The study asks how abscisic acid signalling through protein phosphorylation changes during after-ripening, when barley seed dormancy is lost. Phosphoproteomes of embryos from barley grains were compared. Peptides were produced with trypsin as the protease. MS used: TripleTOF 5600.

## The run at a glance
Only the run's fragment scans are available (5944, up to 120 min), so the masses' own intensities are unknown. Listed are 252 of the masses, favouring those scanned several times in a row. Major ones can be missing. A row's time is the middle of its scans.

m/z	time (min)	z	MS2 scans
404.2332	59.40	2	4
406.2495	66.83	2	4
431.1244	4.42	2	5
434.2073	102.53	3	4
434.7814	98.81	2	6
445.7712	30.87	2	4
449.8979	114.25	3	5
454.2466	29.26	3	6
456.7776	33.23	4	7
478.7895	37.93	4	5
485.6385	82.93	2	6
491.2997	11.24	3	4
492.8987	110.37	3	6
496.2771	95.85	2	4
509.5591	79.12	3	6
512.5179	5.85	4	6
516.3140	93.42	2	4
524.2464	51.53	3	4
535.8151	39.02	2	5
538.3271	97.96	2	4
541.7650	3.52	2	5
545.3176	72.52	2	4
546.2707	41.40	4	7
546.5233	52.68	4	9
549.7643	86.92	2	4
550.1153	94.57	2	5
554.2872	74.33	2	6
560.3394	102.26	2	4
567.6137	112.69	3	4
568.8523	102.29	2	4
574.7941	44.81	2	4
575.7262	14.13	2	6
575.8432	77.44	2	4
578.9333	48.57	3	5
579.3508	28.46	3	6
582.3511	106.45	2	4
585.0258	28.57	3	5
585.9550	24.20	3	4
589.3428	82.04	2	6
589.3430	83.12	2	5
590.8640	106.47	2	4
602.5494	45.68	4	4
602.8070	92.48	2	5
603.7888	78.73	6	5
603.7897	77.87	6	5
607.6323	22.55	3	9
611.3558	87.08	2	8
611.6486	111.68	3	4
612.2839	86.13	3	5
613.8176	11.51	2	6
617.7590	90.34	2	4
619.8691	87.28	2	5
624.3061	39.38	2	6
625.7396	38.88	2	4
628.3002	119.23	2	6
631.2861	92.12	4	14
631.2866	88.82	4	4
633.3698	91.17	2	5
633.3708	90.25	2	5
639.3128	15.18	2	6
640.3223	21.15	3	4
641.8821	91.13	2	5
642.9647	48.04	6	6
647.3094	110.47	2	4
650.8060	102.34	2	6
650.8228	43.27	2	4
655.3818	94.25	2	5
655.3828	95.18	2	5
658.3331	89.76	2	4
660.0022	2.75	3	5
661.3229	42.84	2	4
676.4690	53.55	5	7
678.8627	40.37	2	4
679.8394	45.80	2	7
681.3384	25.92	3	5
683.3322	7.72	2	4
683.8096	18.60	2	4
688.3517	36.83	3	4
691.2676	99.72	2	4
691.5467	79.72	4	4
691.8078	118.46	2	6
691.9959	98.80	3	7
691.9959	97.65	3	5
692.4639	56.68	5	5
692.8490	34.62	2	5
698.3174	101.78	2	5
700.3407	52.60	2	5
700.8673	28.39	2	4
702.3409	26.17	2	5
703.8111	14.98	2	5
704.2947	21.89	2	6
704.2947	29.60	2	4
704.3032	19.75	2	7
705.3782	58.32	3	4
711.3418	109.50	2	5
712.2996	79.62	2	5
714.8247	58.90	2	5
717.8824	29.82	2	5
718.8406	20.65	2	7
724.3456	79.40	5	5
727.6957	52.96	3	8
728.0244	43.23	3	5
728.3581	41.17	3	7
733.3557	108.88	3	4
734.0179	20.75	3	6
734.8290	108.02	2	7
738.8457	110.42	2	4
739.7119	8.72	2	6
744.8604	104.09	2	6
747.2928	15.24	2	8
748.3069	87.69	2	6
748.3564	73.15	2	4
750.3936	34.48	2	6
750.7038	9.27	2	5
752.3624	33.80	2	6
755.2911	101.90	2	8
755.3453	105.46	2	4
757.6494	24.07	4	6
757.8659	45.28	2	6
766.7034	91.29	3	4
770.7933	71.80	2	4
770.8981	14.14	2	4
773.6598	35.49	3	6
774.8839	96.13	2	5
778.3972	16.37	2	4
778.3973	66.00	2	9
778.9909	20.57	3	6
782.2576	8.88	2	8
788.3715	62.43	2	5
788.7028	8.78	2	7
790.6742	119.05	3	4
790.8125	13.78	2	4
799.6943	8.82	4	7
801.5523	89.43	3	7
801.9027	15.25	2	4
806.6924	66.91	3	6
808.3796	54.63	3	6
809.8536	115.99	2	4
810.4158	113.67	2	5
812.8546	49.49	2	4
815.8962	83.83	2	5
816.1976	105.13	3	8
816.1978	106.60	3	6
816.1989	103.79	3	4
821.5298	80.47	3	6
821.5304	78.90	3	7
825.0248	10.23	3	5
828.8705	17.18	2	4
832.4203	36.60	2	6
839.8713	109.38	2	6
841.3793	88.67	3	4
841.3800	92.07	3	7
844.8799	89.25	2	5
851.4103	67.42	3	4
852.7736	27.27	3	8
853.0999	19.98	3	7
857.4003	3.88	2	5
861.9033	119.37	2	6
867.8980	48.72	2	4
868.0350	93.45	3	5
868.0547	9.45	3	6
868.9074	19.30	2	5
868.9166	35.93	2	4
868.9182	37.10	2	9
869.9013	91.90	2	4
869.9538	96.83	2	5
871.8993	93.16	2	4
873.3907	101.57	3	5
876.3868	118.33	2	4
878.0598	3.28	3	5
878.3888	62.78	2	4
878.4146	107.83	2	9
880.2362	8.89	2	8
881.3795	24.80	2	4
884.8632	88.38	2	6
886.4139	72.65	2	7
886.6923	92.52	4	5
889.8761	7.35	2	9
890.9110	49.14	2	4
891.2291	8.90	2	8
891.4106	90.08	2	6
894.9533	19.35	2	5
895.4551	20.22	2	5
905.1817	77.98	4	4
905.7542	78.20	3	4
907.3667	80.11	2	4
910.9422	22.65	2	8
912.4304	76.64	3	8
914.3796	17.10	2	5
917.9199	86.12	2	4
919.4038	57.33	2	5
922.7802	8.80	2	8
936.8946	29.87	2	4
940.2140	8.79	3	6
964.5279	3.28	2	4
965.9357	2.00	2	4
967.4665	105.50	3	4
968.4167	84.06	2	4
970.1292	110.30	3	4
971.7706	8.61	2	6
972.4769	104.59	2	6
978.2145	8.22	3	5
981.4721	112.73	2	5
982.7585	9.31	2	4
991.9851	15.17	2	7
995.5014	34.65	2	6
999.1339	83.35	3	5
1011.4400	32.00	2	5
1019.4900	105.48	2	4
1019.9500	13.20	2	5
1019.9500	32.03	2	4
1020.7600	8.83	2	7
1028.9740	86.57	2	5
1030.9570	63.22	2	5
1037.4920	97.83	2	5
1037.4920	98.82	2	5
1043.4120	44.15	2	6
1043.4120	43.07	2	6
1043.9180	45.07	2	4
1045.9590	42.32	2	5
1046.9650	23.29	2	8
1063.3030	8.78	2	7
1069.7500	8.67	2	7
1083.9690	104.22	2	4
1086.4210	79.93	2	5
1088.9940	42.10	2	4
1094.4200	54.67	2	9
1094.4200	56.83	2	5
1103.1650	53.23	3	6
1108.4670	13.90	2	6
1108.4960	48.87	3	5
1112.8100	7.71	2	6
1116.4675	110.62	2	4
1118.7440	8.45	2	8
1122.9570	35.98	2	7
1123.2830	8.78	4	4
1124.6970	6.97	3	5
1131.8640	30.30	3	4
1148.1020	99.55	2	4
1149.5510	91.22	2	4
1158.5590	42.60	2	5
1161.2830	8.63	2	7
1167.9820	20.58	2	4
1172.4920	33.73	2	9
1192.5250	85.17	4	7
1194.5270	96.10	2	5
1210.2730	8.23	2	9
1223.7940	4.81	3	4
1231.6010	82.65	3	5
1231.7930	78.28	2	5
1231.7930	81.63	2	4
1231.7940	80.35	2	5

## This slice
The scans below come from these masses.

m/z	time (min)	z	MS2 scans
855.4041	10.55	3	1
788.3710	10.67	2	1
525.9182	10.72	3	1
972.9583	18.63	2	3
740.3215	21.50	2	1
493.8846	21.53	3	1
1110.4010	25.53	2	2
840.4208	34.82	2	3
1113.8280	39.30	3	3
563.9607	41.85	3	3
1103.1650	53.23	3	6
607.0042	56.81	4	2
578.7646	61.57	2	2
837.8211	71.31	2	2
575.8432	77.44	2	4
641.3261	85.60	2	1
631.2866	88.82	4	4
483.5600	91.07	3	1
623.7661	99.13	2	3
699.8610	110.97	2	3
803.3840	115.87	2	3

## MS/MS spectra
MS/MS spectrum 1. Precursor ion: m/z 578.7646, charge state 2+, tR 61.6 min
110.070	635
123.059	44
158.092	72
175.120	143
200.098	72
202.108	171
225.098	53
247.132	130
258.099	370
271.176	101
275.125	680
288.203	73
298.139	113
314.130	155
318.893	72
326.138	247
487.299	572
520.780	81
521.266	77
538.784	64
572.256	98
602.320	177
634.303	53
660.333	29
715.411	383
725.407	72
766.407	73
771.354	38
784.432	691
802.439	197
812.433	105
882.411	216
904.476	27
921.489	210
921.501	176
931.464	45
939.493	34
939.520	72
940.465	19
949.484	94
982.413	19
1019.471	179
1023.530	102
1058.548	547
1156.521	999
Hits:
1. HHS(+79.97)IDAQLR | 0.99
Peaks accounted for: 110.070 H immonium; 158.092 y1-NH3; 175.120 y1; 247.132 a2; 271.176 y2-NH3; 275.125 b2; 288.203 y2; 487.299 y4; 572.256 b5-H3PO4; 602.320 y5; 715.411 y6; 771.354 b7-H3PO4; 784.432 y7-H3PO4; 882.411 y7; 921.489 y8-H3PO4; 982.413 b8; 1019.471 y8; 1156.521 parent

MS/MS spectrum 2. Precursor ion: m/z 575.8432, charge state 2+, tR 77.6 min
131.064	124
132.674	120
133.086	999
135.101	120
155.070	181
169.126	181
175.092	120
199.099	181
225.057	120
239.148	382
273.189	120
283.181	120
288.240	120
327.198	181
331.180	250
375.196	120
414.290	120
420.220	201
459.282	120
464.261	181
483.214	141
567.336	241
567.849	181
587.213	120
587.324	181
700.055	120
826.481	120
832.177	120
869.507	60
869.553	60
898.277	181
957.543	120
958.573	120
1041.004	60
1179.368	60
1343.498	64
Hits:
1. AAAIEKVHRR | 0.60
Peaks accounted for: 327.198 b4; 567.336 y4; 958.573 b9-H2O

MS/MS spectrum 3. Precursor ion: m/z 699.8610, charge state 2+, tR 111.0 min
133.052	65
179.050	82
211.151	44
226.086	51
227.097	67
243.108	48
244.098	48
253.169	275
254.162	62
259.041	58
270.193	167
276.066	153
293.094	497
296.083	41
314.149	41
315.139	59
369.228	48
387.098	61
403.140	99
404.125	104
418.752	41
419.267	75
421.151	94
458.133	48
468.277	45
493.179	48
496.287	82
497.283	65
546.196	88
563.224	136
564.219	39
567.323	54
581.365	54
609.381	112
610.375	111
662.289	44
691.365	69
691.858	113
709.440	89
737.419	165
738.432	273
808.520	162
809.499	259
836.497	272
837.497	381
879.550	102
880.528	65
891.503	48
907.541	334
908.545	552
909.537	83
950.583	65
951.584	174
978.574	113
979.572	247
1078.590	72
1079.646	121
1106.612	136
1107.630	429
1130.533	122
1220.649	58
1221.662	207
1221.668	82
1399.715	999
Hits:
1. LRPEIQVAAQNC(+57.02) | 0.99
Peaks accounted for: 179.050 y1; 253.169 b2-NH3; 270.193 b2; 276.066 y2-NH3; 293.094 y2; 403.140 y3-H2O; 404.125 y3-NH3; 418.752 b7^2; 421.151 y3; 496.287 b4; 546.196 y5-NH3; 563.224 y5; 609.381 b5; 662.289 y6; 709.440 a6; 737.419 b6; 836.497 b7; 907.541 b8; 950.583 a9; 978.574 b9; 1106.612 b10

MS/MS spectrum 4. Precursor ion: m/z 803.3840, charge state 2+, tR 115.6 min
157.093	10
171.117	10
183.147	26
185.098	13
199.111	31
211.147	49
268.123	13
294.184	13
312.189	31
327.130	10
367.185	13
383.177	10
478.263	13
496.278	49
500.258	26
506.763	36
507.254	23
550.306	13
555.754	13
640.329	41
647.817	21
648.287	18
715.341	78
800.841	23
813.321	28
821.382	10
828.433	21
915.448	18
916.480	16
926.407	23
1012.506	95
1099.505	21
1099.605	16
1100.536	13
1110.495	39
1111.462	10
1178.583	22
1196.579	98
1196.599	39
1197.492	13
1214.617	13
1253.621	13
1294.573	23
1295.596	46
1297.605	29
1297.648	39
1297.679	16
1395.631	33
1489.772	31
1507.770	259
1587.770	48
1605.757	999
Hits:
1. LPTPSPSLSQQQS(+79.97)R | 0.90
2. LPTPSPSLS(+79.97)QQQSR | 0.10
Peaks accounted for under the best match: 183.147 a2; 211.147 b2; 294.184 b3-H2O; 312.189 b3; 478.263 b5-H2O; 496.278 b5; 500.258 y4-H3PO4; 506.763 y9-H3PO4^2; 555.754 y9^2; 715.341 y6-H3PO4; 813.321 y6; 828.433 y7-H3PO4; 915.448 y8-H3PO4; 926.407 y7; 1012.506 y9-H3PO4; 1110.495 y9; 1196.599 y11-H3PO4; 1294.573 y11; 1297.648 y12-H3PO4; 1395.631 y12; 1605.757 parent

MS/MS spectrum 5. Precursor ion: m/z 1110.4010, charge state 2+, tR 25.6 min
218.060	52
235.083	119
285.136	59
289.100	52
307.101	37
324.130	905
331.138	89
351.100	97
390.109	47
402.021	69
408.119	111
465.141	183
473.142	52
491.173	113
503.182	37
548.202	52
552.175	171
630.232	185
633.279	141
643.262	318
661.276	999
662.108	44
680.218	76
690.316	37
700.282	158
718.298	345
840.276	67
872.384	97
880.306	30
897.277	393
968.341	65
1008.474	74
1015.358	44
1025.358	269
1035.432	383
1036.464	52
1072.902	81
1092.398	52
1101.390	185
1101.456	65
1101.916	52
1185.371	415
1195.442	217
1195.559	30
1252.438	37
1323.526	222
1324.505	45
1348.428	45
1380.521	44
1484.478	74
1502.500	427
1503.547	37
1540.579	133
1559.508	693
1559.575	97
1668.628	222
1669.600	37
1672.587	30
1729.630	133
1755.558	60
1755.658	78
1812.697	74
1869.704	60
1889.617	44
Hits:
1. WGSC(+57.02)GIGPGYC(+57.02)GAGC(+57.02)QSGGC(+57.02)DG | 0.98
Peaks accounted for: 218.060 int. C(+57.02)G; 331.138 b3; 351.100 y3; 390.109 y4-H2O; 408.119 y4; 465.141 y5; 491.173 b4; 548.202 b5; 552.175 y6; 633.279 a6; 643.262 b6-H2O; 661.276 b6; 680.218 y7; 700.282 b7-H2O; 718.298 b7; 840.276 y8; 872.384 b9; 897.277 y9; 1025.358 y11; 1035.432 b10; 1101.390 parent-H2O^2; 1185.371 y12; 1323.526 b13; 1348.428 y13; 1380.521 b14; 1484.478 y15-H2O; 1502.500 y15; 1540.579 b15; 1559.508 y16; 1668.628 b16; 1672.587 y17; 1729.630 y18; 1755.658 b17; 1812.697 b18; 1869.704 b19

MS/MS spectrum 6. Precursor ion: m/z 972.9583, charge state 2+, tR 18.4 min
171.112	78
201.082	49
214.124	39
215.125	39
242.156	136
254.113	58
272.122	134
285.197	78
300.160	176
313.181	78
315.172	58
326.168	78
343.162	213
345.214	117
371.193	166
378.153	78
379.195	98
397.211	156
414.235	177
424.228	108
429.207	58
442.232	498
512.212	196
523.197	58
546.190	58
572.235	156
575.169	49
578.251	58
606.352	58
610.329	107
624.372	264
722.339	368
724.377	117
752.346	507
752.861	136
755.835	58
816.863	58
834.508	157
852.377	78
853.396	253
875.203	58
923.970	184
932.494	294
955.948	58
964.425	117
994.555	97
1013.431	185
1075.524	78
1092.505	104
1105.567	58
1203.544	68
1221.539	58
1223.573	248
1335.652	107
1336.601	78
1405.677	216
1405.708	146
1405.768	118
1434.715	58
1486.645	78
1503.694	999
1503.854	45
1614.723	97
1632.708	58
Hits:
1. VAAAEPANEC(+57.02)PLPIS(+79.97)PTK | 0.90
2. VAAAEPANEC(+57.02)PLPISPT(+79.97)K | 0.10
Peaks accounted for under the best match: 171.112 b2; 254.113 int. AAE-H2O; 272.122 int. AAE; 313.181 b4; 343.162 int. AAAE; 345.214 y3; 414.235 y4-H3PO4; 424.228 b5-H2O; 442.232 b5; 512.212 y4; 610.329 b7; 624.372 y6-H3PO4; 722.339 y6; 752.346 y13^2; 816.863 y14^2; 834.508 y8-H3PO4; 852.377 y15^2; 853.396 b9; 923.970 parent-H3PO4^2; 932.494 y8; 964.425 parent-NH3^2; 994.555 y9-H3PO4; 1013.431 b10; 1092.505 y9; 1203.544 y10-H2O; 1221.539 y10; 1223.573 b12; 1405.708 y13-H3PO4; 1486.645 y13-NH3; 1503.694 y13; 1614.723 y14-H2O; 1632.708 y14

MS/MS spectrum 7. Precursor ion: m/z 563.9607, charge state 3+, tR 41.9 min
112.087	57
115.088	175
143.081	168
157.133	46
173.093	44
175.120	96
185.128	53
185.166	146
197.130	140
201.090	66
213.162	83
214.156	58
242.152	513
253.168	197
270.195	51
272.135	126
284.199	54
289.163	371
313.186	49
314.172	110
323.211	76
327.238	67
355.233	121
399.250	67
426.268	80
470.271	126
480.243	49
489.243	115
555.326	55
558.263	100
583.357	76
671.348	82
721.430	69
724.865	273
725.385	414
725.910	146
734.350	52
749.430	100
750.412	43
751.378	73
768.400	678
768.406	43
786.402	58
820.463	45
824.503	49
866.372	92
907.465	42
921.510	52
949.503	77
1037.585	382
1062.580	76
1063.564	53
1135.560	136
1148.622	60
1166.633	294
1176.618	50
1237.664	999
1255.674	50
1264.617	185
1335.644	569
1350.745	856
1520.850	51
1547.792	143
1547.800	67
Hits:
1. AAVLAELRPLS(+79.97)AENR | 0.99
Peaks accounted for: 112.087 R-NH3 immonium; 115.088 a2; 143.081 b2; 157.133 int. LA-CO; 175.120 y1; 185.128 int. LA; 185.166 int. VL-CO; 201.090 y3-NH3^2; 213.162 int. VL; 214.156 a3; 242.152 b3; 270.195 int. LR; 272.135 y2-NH3; 284.199 int. AVL; 289.163 y2; 314.172 int. LAE; 327.238 a4; 355.233 b4; 426.268 b5; 470.271 int. AELR; 489.243 y4; 558.263 y5-H3PO4; 671.348 y6-H3PO4; 724.865 y12^2; 768.400 y7-H3PO4; 824.503 b8; 866.372 y7; 1037.585 y9-H3PO4; 1135.560 y9; 1166.633 y10-H3PO4; 1237.664 y11-H3PO4; 1264.617 y10; 1335.644 y11; 1350.745 y12-H3PO4; 1520.850 y14-H3PO4; 1547.792 y13

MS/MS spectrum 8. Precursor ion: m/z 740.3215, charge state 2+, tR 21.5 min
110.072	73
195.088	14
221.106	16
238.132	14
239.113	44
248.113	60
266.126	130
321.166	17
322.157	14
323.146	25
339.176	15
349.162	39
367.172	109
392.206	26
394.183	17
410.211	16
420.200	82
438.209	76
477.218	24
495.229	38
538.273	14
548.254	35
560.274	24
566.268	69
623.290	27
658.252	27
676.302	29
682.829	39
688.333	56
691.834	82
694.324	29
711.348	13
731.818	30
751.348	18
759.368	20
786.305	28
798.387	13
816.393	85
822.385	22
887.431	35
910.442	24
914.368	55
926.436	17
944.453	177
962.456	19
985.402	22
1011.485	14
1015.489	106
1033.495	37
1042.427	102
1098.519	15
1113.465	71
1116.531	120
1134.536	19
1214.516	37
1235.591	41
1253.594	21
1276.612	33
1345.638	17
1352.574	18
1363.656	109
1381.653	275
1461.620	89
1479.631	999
Hits:
1. AGHTAGAGAGAGTRASS(+79.97) | 0.70
2. AGHTAGAGAGAGTRAS(+79.97)S | 0.15
3. AGHTAGAGAGAGT(+79.97)RASS | 0.10
Peaks accounted for under the best match: 110.072 H immonium; 195.088 int. GH; 238.132 a3; 239.113 int. HT; 248.113 b3-H2O; 266.126 b3; 339.176 a4; 349.162 b4-H2O; 367.172 b4; 410.211 a5; 420.200 b5-H2O; 438.209 b5; 477.218 b6-H2O; 495.229 b6; 538.273 a7; 548.254 b7-H2O; 560.274 y6-H3PO4; 566.268 b7; 623.290 b8; 658.252 y6; 688.333 y8-H3PO4; 694.324 b9; 731.818 parent-NH3^2; 751.348 b10; 759.368 y9-H3PO4; 786.305 y8; 816.393 y10-H3PO4; 822.385 b11; 887.431 y11-H3PO4; 914.368 y10; 944.453 y12-H3PO4; 962.456 b13-H2O; 985.402 y11; 1015.489 y13-H3PO4; 1042.427 y12; 1113.465 y13; 1116.531 y14-H3PO4; 1214.516 y14; 1253.594 y15-H3PO4; 1276.612 b16-H2O; 1479.631 parent

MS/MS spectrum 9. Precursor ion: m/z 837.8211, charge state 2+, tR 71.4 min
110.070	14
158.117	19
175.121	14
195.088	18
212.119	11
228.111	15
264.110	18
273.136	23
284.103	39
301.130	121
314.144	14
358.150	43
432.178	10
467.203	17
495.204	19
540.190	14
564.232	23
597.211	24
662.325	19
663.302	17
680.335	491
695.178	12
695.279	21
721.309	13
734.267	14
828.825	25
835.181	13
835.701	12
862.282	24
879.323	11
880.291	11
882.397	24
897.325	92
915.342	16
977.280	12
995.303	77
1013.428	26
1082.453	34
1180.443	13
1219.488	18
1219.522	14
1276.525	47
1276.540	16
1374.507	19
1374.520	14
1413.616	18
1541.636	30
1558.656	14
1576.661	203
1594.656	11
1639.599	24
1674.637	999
Hits:
1. YHGHS(+79.97)MSDPGSTYR | 0.99
Peaks accounted for: 110.070 H immonium; 175.121 y1; 195.088 int. HG; 273.136 a2; 301.130 b2; 358.150 b3; 495.204 b4; 564.232 b5-H3PO4; 662.325 y6-H2O; 663.302 y6-NH3; 680.335 y6; 695.279 b6-H3PO4; 828.825 parent-H2O^2; 862.282 b7-H2O; 880.291 b7; 882.397 y8; 897.325 b8-H3PO4; 977.280 b8-H2O; 995.303 b8; 1013.428 y9; 1082.453 y10-H3PO4; 1180.443 y10; 1219.522 y11-H3PO4; 1276.540 y12-H3PO4; 1374.520 y12; 1413.616 y13-H3PO4; 1674.637 parent

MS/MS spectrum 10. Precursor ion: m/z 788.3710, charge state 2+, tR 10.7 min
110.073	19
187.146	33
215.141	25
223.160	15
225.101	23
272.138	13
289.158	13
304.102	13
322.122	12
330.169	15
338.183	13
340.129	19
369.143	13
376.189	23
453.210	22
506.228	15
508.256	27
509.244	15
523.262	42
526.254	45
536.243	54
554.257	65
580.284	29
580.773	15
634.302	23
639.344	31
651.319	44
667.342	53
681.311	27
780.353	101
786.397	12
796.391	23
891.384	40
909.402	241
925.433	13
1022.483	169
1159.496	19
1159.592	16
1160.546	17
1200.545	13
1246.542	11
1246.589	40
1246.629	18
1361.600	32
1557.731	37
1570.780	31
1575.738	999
Hits:
1. TLDSHIEEQFSGGR | 0.99
Peaks accounted for: 110.073 H immonium; 187.146 a2; 215.141 b2; 272.138 y3-NH3; 289.158 y3; 330.169 b3; 338.183 int. SHI; 376.189 y4; 453.210 int. LDSH; 506.228 y5-NH3; 523.262 y5; 536.243 b5-H2O; 554.257 b5; 580.284 y10^2; 634.302 y6-NH3; 639.344 a6; 651.319 y6; 667.342 b6; 681.311 y12^2; 780.353 y7; 796.391 b7; 891.384 y8-H2O; 909.402 y8; 925.433 b8; 1022.483 y9; 1200.545 b10; 1246.589 y11; 1361.600 y12; 1575.738 parent

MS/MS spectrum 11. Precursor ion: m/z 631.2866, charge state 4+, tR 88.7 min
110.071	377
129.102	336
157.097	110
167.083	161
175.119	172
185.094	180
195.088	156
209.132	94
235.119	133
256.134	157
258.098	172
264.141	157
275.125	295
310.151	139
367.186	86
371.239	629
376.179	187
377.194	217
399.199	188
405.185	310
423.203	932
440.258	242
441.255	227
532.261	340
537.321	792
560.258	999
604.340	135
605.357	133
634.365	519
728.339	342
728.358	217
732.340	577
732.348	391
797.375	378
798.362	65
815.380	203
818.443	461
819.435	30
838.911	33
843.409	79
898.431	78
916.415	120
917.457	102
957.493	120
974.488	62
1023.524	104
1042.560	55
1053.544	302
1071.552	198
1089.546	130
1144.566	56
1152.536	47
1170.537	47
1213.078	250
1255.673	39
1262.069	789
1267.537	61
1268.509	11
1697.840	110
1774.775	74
Hits:
1. (+42.01)-AATHHPASPTGGKPSS(+79.97)PSPPS(+79.97)PVR | 0.70
2. (+42.01)-AATHHPASPTGGKPS(+79.97)SPSPPS(+79.97)PVR | 0.15
3. (+42.01)-AATHHPASPT(+79.97)GGKPSSPSPPS(+79.97)PVR | 0.05
Peaks accounted for under the best match: 110.071 H immonium; 157.097 a2; 167.083 b2-H2O; 175.119 y1; 185.094 b2; 235.119 int. HP; 275.125 int. HH; 310.151 int. ATH; 371.239 y3; 405.185 b4-H2O; 423.203 b4; 440.258 y4-H3PO4; 532.261 a5; 537.321 y5-H3PO4; 560.258 b5; 634.365 y6-H3PO4; 728.339 b7; 732.348 y6; 797.375 b8-H2O; 815.380 b8; 818.443 y8-H3PO4; 898.431 y8-H2O; 916.415 y8; 1267.537 y11

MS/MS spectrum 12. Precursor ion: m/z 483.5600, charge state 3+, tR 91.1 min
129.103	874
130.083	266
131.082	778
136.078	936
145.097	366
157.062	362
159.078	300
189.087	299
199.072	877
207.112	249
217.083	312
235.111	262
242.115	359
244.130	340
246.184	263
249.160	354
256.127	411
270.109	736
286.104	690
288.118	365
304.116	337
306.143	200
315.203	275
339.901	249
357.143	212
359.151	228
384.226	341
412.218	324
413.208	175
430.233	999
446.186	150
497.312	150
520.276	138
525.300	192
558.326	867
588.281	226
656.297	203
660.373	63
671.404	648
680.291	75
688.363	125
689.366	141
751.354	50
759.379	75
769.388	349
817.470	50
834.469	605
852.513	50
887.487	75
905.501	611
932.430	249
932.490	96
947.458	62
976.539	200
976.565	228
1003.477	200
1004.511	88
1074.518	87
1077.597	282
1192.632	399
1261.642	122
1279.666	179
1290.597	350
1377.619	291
Hits:
1. ASDTAAYIKDS(+79.97)VK | 0.99
Peaks accounted for: 129.103 y1-H2O; 130.083 y1-NH3; 131.082 a2; 136.078 Y immonium; 159.078 b2; 246.184 y2; 270.109 int. DTA-H2O; 288.118 int. DTA; 306.143 int. AAY; 315.203 y3-H3PO4; 357.143 b4-H2O; 359.151 int. DTAA; 430.233 y4-H3PO4; 446.186 b5; 520.276 int. YIKD; 558.326 y5-H3PO4; 588.281 y10^2; 656.297 y5; 671.404 y6-H3PO4; 680.291 b7; 769.388 y6; 834.469 y7-H3PO4; 905.501 y8-H3PO4; 932.430 y7; 976.539 y9-H3PO4; 1003.477 y8; 1074.518 y9; 1077.597 y10-H3PO4; 1192.632 y11-H3PO4; 1279.666 y12-H3PO4; 1290.597 y11; 1377.619 y12

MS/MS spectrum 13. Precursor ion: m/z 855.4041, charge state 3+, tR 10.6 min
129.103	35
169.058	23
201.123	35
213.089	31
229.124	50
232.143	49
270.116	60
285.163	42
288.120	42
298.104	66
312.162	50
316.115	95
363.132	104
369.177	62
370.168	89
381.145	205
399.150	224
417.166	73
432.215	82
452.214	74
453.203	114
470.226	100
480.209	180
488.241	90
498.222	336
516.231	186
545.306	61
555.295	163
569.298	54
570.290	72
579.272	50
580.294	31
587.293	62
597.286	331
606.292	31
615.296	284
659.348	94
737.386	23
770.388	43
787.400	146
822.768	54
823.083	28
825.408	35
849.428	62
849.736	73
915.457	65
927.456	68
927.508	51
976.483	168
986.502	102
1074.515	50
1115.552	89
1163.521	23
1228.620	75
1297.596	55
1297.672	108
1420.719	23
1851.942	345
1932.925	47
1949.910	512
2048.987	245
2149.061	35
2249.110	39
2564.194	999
Hits:
1. EGETVVPGGTGGKS(+79.97)LEAQQNLAEGR | 0.80
2. EGETVVPGGT(+79.97)GGKSLEAQQNLAEGR | 0.20
Peaks accounted for under the best match: 169.058 b2-H2O; 201.123 int. TV; 232.143 y2; 288.120 a3; 298.104 b3-H2O; 316.115 b3; 399.150 b4-H2O; 417.166 b4; 432.215 y4; 498.222 b5-H2O; 516.231 b5; 545.306 y5; 597.286 b6-H2O; 615.296 b6; 659.348 y6; 770.388 y7-NH3; 787.400 y7; 849.428 y17-H3PO4^2; 849.736 parent-NH3^3; 915.457 y8; 927.456 b10; 986.502 y9; 1074.515 y21^2; 1115.552 y10; 1228.620 y11; 1297.672 y12-H3PO4; 1851.942 y19-H3PO4; 1949.910 y19; 2048.987 y20; 2249.110 y22; 2564.194 parent

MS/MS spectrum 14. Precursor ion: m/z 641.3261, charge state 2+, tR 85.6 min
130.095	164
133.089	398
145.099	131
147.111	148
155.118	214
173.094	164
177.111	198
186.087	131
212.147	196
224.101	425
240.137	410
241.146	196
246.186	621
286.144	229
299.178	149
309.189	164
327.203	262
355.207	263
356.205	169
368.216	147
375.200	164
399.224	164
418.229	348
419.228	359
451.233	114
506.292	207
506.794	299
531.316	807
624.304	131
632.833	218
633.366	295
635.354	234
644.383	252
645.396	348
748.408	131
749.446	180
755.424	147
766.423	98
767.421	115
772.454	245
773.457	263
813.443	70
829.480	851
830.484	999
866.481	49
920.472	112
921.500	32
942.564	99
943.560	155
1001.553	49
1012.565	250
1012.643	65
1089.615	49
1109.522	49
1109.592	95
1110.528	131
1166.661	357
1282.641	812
Hits:
1. ATS(+79.97)IGQILGDVK | 0.95
Peaks accounted for: 145.099 a2; 147.111 y1; 173.094 b2; 399.224 int. ILGD; 418.229 y4; 506.292 y10-H3PO4^2; 531.316 y5; 755.424 y7-NH3; 772.454 y7; 829.480 y8; 942.564 y9

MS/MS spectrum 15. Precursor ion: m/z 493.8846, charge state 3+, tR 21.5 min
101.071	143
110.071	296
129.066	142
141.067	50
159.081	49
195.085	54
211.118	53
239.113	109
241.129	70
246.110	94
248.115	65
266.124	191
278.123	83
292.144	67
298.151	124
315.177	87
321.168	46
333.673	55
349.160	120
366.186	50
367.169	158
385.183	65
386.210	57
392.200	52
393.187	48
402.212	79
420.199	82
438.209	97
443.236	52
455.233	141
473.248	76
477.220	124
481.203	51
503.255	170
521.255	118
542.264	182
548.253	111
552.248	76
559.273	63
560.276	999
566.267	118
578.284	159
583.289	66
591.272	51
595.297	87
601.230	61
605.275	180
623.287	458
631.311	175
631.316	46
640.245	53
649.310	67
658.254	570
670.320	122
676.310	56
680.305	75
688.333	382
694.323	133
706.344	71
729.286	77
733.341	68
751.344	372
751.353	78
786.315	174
Hits:
1. AGHTAGAGAGAGTRASS(+79.97) | 0.90
2. AGHTAGAGAGAGTRAS(+79.97)S | 0.10
Peaks accounted for under the best match: 101.071 a2; 110.071 H immonium; 129.066 b2; 195.085 int. GH; 239.113 b6-H2O^2; 246.110 y3-H3PO4; 248.115 b6^2; 266.124 b3; 315.177 int. GTR; 349.160 b4-H2O; 367.169 b4; 386.210 int. AGTR; 402.212 y4-H3PO4; 420.199 b5-H2O; 438.209 b5; 477.220 b6-H2O; 503.255 y5-H3PO4; 548.253 b7-H2O; 560.276 y6-H3PO4; 566.267 b7; 595.297 b15-H2O^2; 601.230 y5; 605.275 b8-H2O; 623.287 b8; 631.316 y7-H3PO4; 640.245 y6-H2O; 658.254 y6; 676.310 b9-H2O; 688.333 y8-H3PO4; 694.323 b9; 729.286 y7; 733.341 b10-H2O; 751.344 b10; 786.315 y8

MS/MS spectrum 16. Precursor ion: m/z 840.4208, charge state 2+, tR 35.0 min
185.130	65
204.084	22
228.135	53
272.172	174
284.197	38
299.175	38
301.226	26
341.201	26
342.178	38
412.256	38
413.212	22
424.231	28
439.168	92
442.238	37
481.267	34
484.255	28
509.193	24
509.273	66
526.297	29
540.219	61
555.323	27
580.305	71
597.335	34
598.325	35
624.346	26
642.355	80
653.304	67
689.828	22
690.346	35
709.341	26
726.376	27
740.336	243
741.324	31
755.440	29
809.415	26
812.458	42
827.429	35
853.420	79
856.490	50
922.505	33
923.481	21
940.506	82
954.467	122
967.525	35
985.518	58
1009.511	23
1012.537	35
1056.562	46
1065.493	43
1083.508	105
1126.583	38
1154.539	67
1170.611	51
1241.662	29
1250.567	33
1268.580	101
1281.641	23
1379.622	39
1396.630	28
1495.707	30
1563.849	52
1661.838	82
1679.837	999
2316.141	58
Hits:
1. IAVQNAETLSLTS(+79.97)PR | 0.99
Peaks accounted for: 185.130 b2; 228.135 int. VQ; 272.172 y2; 284.197 b3; 342.178 int. VQN; 412.256 b4; 413.212 int. AVQN; 439.168 y3; 442.238 y4-H3PO4; 509.273 b5-NH3; 526.297 b5; 540.219 y4; 555.323 y5-H3PO4; 580.305 b6-NH3; 597.335 b6; 642.355 y6-H3PO4; 653.304 y5; 689.828 y12-H2O^2; 709.341 b7-NH3; 726.376 b7; 740.336 y6; 755.440 y7-H3PO4; 809.415 b8-H2O; 827.429 b8; 853.420 y7; 856.490 y8-H3PO4; 922.505 b9-H2O; 923.481 b9-NH3; 940.506 b9; 954.467 y8; 985.518 y9-H3PO4; 1056.562 y10-H3PO4; 1065.493 y9-H2O; 1083.508 y9; 1154.539 y10; 1170.611 y11-H3PO4; 1241.662 b12; 1250.567 y11-H2O; 1268.580 y11; 1379.622 y12-NH3; 1396.630 y12; 1495.707 y13; 1679.837 parent

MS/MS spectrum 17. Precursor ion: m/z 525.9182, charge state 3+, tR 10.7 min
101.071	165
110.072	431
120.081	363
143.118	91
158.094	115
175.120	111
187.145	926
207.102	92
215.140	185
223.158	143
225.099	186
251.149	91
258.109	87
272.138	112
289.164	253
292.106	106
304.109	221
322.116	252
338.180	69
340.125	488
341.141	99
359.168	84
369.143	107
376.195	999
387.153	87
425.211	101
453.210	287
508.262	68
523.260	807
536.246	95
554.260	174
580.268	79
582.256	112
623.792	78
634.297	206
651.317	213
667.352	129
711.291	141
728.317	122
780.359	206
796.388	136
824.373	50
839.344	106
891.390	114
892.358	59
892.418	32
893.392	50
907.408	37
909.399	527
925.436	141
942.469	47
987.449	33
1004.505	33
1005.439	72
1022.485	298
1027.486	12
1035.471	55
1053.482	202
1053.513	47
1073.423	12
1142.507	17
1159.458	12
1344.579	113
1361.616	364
The same neutral mass as scan 10, in a different charge state and at about the same time. Shared peaks include that scan's y3, y4, y5, y6, y7, y8, y9 and y12.
Hits:
1. TLDSHIEEQFSGGR | 0.99
Peaks accounted for: 101.071 Q immonium; 110.072 H immonium; 120.081 F immonium; 158.094 y1-NH3; 175.120 y1; 187.145 a2; 215.140 b2; 223.158 int. HI-CO; 225.099 int. SH; 251.149 int. HI; 258.109 int. EQ; 272.138 y3-NH3; 289.164 y3; 322.116 int. DSH-H2O; 340.125 int. DSH; 359.168 y4-NH3; 369.143 int. EEQ-H2O; 376.195 y4; 387.153 int. EEQ; 453.210 int. LDSH; 523.260 y5; 536.246 b5-H2O; 554.260 b5; 580.268 y10^2; 623.792 y11^2; 634.297 y6-NH3; 651.317 y6; 667.352 b6; 780.359 y7; 796.388 b7; 891.390 y8-H2O; 907.408 b8-H2O; 909.399 y8; 925.436 b8; 1022.485 y9; 1035.471 b9-H2O; 1053.482 b9; 1142.507 y10-NH3; 1344.579 y12-NH3; 1361.616 y12

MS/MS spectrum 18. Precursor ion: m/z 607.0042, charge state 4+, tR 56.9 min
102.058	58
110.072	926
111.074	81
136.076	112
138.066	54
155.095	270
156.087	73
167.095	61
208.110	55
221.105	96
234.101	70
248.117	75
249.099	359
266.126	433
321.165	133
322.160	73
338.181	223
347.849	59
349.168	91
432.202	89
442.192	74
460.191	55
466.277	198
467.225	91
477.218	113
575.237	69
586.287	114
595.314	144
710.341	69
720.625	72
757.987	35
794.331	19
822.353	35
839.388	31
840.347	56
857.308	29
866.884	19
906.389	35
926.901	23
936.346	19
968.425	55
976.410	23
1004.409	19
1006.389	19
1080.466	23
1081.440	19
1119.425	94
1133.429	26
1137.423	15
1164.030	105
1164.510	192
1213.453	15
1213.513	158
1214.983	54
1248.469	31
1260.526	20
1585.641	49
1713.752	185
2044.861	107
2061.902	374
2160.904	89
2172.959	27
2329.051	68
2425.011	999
Hits:
1. HQPGGHGGS(+79.97)GGRYEEEDEYRK | 0.90
Peaks accounted for: 110.072 H immonium; 111.074 H immonium iso1; 136.076 Y immonium; 249.099 b2-NH3; 266.126 b2; 460.191 b5-NH3; 466.277 y3; 477.218 b5; 595.314 y4; 710.341 y5; 720.625 y19^3; 822.353 y6-NH3; 839.388 y6; 968.425 y7; 1260.526 y9; 1713.752 y15-H3PO4; 2061.902 y19-H3PO4

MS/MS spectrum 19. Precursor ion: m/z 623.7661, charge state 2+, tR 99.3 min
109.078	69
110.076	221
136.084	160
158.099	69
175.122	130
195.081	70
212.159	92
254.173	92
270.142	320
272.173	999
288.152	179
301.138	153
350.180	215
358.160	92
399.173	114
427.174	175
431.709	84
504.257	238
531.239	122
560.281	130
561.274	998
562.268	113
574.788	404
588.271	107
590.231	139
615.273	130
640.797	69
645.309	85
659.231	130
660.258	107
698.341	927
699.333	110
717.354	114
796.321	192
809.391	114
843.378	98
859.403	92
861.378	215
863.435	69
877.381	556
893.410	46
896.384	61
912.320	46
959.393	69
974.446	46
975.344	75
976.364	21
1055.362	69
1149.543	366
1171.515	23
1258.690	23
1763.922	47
Hits:
1. SSLYHGYS(+79.97)PR | 0.99
Peaks accounted for: 175.122 y1; 270.142 b3-H2O; 272.173 y2; 288.152 b3; 504.257 y4-H3PO4; 561.274 y5-H3PO4; 574.788 parent-H3PO4^2; 588.271 b5; 645.309 b6; 698.341 y6-H3PO4; 796.321 y6; 877.381 b8-H3PO4; 959.393 y7; 974.446 b9-H3PO4; 975.344 b8

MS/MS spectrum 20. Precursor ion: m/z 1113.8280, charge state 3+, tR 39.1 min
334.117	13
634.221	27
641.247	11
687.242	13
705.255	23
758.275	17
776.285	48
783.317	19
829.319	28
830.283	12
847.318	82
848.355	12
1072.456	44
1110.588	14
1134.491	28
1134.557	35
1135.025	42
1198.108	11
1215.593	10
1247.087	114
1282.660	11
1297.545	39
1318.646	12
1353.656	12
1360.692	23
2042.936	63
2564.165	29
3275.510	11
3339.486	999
Hits:
1. AM(+15.99)DGQDAAAPQPGAPPHPSS(+79.97)PLTQQAM(+15.99)ELEGK | 0.45
2. AM(+15.99)DGQDAAAPQPGAPPHPS(+79.97)SPLTQQAM(+15.99)ELEGK | 0.10
Peaks accounted for under the best match: 634.221 b6; 687.242 b7-H2O; 705.255 b7; 758.275 b8-H2O; 776.285 b8; 829.319 b9-H2O; 830.283 b9-NH3; 847.318 b9; 1072.456 b11; 1198.108 y23-H3PO4^2; 1247.087 y23^2; 1297.545 b14; 1353.656 y26^2; 1360.692 y12; 2042.936 y18; 2564.165 y24; 3339.486 parent

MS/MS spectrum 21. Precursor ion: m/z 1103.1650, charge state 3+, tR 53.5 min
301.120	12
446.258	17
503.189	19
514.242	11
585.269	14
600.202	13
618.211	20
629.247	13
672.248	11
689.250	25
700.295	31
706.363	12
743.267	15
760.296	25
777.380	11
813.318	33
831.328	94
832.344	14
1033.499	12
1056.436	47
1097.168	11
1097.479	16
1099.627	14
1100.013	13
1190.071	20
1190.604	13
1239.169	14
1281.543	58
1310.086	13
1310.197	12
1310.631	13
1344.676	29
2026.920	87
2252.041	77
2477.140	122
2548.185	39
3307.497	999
Hits:
1. AMDGQDAAAPQPGAPPHPSS(+79.97)PLTQQAMELEGK | 0.70
2. AMDGQDAAAPQPGAPPHPS(+79.97)SPLTQQAMELEGK | 0.20
Peaks accounted for under the best match: 446.258 y4; 503.189 b5; 600.202 b6-H2O; 618.211 b6; 689.250 b7; 743.267 b8-NH3; 760.296 b8; 777.380 y7; 813.318 b9-H2O; 831.328 b9; 1033.499 y9; 1056.436 b11; 1097.168 parent-H2O^3; 1097.479 parent-NH3^3; 1190.071 y23-H3PO4^2; 1281.543 b14; 1344.676 y12; 2026.920 y18; 2252.041 y21; 2477.140 y23; 2548.185 y24

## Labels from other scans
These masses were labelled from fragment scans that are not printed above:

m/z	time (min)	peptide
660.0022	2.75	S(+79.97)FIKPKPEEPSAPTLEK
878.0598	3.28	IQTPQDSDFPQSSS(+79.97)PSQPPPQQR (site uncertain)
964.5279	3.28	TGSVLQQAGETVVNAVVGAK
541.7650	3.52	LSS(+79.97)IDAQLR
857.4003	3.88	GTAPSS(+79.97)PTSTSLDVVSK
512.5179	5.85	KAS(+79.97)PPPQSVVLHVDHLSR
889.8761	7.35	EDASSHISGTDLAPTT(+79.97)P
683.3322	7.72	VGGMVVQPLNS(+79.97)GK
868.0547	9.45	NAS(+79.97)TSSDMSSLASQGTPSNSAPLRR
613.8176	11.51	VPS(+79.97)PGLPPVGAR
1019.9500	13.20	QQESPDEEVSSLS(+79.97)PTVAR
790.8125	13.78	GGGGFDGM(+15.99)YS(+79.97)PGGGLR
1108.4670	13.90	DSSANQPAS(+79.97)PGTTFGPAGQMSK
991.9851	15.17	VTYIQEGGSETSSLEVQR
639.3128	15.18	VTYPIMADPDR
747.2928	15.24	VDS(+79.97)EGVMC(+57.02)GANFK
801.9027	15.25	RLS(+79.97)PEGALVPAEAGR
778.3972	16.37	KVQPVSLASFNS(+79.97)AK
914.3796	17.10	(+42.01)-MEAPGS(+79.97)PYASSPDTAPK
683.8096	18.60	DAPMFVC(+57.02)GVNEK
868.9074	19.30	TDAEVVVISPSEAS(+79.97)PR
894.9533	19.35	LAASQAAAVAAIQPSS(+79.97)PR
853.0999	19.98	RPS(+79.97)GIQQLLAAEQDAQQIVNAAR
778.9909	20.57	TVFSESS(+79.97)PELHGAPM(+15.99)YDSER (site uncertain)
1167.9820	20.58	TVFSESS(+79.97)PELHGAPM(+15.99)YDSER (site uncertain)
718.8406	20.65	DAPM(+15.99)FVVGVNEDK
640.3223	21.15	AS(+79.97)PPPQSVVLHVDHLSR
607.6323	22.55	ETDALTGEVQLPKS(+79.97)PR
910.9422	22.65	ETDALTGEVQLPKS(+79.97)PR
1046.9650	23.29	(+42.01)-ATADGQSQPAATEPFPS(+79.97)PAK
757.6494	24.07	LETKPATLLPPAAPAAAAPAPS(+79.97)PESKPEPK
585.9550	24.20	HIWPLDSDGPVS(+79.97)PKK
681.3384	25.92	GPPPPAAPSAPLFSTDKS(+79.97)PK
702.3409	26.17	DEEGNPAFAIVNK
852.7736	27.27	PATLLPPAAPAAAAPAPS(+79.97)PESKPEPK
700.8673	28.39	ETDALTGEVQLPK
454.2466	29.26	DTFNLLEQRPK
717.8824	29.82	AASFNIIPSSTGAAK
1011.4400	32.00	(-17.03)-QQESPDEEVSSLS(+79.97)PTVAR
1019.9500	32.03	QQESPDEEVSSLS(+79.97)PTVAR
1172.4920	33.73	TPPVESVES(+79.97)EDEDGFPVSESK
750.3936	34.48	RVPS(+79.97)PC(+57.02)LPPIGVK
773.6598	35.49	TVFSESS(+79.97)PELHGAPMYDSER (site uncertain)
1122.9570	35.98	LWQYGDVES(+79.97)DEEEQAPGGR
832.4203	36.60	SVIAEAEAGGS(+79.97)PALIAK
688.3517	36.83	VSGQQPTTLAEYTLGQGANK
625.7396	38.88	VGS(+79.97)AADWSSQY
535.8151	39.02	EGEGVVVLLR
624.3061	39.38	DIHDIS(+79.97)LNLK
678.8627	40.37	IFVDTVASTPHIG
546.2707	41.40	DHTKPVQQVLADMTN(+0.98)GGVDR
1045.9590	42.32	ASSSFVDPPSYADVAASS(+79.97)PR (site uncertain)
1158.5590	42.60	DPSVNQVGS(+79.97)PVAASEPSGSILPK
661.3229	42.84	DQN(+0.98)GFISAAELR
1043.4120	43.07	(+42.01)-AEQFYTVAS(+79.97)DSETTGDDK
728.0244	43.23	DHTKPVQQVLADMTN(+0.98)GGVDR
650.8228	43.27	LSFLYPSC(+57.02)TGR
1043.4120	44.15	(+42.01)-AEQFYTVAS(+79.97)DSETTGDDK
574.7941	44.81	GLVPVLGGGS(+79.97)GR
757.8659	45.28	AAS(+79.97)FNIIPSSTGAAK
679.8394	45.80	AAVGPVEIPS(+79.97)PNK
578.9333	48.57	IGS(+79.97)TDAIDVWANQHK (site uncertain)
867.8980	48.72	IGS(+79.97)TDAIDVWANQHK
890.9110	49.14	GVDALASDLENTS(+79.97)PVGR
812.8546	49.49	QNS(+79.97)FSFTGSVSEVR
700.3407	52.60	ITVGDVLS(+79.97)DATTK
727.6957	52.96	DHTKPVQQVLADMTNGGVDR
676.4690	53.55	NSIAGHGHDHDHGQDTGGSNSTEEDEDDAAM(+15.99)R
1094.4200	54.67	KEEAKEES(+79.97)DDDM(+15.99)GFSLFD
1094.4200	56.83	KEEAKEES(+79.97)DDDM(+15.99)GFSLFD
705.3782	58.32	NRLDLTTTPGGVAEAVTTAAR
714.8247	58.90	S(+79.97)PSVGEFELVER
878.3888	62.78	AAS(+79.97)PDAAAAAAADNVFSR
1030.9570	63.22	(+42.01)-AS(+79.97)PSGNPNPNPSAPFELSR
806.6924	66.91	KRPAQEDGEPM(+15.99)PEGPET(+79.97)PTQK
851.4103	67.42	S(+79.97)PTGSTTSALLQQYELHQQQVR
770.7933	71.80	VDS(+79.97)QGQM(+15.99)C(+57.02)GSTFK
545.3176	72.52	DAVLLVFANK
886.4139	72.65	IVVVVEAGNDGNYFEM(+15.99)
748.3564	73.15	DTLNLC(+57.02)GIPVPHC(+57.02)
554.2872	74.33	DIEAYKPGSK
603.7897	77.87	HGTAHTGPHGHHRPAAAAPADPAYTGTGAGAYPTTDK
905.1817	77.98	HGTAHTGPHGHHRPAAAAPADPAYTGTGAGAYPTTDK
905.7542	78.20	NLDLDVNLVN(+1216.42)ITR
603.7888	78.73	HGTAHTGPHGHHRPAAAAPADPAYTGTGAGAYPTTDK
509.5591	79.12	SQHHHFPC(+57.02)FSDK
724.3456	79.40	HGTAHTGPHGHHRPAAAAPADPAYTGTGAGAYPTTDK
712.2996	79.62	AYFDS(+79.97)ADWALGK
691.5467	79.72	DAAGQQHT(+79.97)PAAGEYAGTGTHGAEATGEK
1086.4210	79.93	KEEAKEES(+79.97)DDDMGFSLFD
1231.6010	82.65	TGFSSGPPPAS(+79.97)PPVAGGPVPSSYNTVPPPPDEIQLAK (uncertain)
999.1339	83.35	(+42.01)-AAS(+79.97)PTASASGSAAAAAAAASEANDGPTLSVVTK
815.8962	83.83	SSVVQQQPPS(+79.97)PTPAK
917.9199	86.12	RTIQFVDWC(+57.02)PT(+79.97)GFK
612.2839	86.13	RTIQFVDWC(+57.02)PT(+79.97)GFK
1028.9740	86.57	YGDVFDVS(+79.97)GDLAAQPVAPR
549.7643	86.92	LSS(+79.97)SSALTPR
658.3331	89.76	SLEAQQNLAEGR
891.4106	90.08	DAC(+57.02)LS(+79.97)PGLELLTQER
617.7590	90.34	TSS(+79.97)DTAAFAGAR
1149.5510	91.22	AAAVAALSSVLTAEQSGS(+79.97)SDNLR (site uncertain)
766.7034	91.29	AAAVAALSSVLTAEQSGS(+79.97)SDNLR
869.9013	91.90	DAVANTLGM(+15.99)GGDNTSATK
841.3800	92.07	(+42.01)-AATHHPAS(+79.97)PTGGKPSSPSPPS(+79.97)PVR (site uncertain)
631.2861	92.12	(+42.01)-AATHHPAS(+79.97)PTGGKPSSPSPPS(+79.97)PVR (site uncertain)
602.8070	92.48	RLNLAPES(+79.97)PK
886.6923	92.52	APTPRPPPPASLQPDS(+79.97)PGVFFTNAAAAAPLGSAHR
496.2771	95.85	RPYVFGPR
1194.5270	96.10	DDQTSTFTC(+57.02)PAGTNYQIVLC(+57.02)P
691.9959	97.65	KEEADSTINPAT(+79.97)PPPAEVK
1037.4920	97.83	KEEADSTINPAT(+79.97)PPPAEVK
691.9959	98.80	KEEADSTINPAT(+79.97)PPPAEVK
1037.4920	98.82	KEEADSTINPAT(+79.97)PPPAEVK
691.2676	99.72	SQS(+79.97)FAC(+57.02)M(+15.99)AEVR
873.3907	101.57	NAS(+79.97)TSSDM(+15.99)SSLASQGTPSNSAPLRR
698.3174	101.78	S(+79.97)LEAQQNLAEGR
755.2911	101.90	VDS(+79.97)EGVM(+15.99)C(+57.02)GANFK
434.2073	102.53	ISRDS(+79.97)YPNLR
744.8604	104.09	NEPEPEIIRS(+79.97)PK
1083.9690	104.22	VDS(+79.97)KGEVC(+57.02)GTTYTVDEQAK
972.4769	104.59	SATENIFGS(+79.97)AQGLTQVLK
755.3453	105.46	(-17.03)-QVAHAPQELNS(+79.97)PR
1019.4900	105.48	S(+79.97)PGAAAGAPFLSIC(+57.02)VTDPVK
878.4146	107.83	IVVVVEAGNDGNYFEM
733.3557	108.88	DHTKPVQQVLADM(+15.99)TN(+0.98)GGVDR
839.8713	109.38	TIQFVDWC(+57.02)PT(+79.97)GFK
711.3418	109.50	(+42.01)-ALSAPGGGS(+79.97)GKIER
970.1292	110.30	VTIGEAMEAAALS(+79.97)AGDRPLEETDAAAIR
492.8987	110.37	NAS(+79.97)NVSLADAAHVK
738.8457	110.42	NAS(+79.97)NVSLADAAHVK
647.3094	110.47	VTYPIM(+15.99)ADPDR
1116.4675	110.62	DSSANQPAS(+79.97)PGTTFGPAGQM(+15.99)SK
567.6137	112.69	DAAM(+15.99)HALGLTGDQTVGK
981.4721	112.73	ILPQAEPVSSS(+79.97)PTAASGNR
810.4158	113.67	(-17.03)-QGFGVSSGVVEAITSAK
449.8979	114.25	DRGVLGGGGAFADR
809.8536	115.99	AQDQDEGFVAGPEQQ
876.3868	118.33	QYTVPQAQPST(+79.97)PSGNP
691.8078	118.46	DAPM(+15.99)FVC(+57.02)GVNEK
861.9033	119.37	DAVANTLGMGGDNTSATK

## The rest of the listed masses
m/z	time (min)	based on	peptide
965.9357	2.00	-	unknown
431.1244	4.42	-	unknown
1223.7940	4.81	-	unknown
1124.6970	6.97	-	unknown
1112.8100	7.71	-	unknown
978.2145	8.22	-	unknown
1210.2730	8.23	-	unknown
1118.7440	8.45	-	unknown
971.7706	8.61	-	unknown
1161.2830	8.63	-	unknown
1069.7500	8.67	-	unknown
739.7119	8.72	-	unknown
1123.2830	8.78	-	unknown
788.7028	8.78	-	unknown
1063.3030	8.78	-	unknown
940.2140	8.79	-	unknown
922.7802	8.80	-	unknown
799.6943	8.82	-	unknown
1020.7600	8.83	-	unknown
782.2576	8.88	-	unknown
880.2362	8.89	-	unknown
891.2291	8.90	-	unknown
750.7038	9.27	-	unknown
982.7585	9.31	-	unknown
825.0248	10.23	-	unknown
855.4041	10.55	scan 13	EGETVVPGGTGGKS(+79.97)LEAQQNLAEGR (site uncertain)
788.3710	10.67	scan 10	TLDSHIEEQFSGGR
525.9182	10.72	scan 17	TLDSHIEEQFSGGR
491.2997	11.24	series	probably a PEG-type polymer or detergent, one of a series 44.026 Da apart in neutral mass
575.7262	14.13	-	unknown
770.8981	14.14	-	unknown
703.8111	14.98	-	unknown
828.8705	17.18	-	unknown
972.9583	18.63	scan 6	VAAAEPANEC(+57.02)PLPIS(+79.97)PTK (site uncertain)
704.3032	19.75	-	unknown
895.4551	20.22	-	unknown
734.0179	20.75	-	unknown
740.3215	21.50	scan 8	AGHTAGAGAGAGTRASS(+79.97) (site uncertain)
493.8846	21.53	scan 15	AGHTAGAGAGAGTRASS(+79.97) (site uncertain)
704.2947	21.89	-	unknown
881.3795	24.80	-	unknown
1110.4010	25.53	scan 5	WGSC(+57.02)GIGPGYC(+57.02)GAGC(+57.02)QSGGC(+57.02)DG
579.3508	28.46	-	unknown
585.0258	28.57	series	probably a PEG-type polymer or detergent, one of a series 44.026 Da apart in neutral mass
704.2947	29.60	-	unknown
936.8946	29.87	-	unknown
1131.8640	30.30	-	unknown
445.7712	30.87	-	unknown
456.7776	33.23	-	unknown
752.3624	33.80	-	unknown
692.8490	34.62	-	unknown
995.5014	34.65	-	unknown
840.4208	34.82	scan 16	IAVQNAETLSLTS(+79.97)PR
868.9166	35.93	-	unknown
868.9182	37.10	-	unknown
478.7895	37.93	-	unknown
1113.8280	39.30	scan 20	AM(+15.99)DGQDAAAPQPGAPPHPSS(+79.97)PLTQQAM(+15.99)ELEGK (only a guess)
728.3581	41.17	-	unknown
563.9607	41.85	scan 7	AAVLAELRPLS(+79.97)AENR
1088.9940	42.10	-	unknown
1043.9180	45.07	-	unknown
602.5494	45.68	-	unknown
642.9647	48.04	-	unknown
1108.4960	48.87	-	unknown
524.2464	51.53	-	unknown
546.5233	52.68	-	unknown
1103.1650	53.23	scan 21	AMDGQDAAAPQPGAPPHPSS(+79.97)PLTQQAMELEGK (site uncertain)
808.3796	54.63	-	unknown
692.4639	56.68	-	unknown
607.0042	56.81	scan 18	HQPGGHGGS(+79.97)GGRYEEEDEYRK
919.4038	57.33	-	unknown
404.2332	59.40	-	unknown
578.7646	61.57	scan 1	HHS(+79.97)IDAQLR
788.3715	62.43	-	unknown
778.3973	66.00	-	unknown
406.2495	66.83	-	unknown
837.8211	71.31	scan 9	YHGHS(+79.97)MSDPGSTYR
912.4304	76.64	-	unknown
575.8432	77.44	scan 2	AAAIEKVHRR (uncertain)
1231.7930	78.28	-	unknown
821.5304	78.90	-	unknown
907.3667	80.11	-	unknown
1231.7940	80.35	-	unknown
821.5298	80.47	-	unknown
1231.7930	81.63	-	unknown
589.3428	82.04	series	probably a PEG-type polymer or detergent, one of a series 44.026 Da apart in neutral mass
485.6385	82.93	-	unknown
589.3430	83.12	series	probably a PEG-type polymer or detergent, one of a series 44.026 Da apart in neutral mass
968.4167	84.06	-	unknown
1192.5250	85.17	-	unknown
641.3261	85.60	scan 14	ATS(+79.97)IGQILGDVK
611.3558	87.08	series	probably a PEG-type polymer or detergent, one of a series 44.026 Da apart in neutral mass
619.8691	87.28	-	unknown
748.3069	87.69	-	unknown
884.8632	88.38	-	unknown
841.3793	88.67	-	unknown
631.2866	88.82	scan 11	(+42.01)-AATHHPASPTGGKPSS(+79.97)PSPPS(+79.97)PVR (site uncertain)
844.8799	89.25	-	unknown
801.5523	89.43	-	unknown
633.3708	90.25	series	probably a PEG-type polymer or detergent, one of a series 44.026 Da apart in neutral mass
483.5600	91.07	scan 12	ASDTAAYIKDS(+79.97)VK
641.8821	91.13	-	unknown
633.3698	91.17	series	probably a PEG-type polymer or detergent, one of a series 44.026 Da apart in neutral mass
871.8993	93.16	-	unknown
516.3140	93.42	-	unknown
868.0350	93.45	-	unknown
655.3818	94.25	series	probably a PEG-type polymer or detergent, one of a series 44.026 Da apart in neutral mass
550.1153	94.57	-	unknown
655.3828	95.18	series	probably a PEG-type polymer or detergent, one of a series 44.026 Da apart in neutral mass
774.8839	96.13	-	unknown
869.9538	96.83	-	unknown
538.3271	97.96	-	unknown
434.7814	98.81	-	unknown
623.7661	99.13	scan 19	SSLYHGYS(+79.97)PR
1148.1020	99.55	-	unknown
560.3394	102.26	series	probably a PEG-type polymer or detergent, one of a series 44.026 Da apart in neutral mass
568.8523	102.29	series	probably a PEG-type polymer or detergent, one of a series 44.026 Da apart in neutral mass
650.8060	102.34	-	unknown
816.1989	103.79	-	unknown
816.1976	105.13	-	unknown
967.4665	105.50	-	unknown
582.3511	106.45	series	probably a PEG-type polymer or detergent, one of a series 44.026 Da apart in neutral mass
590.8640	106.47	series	probably a PEG-type polymer or detergent, one of a series 44.026 Da apart in neutral mass
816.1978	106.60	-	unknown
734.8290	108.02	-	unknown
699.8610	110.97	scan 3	LRPEIQVAAQNC(+57.02)
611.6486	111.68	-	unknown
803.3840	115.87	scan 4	LPTPSPSLSQQQS(+79.97)R (site uncertain)
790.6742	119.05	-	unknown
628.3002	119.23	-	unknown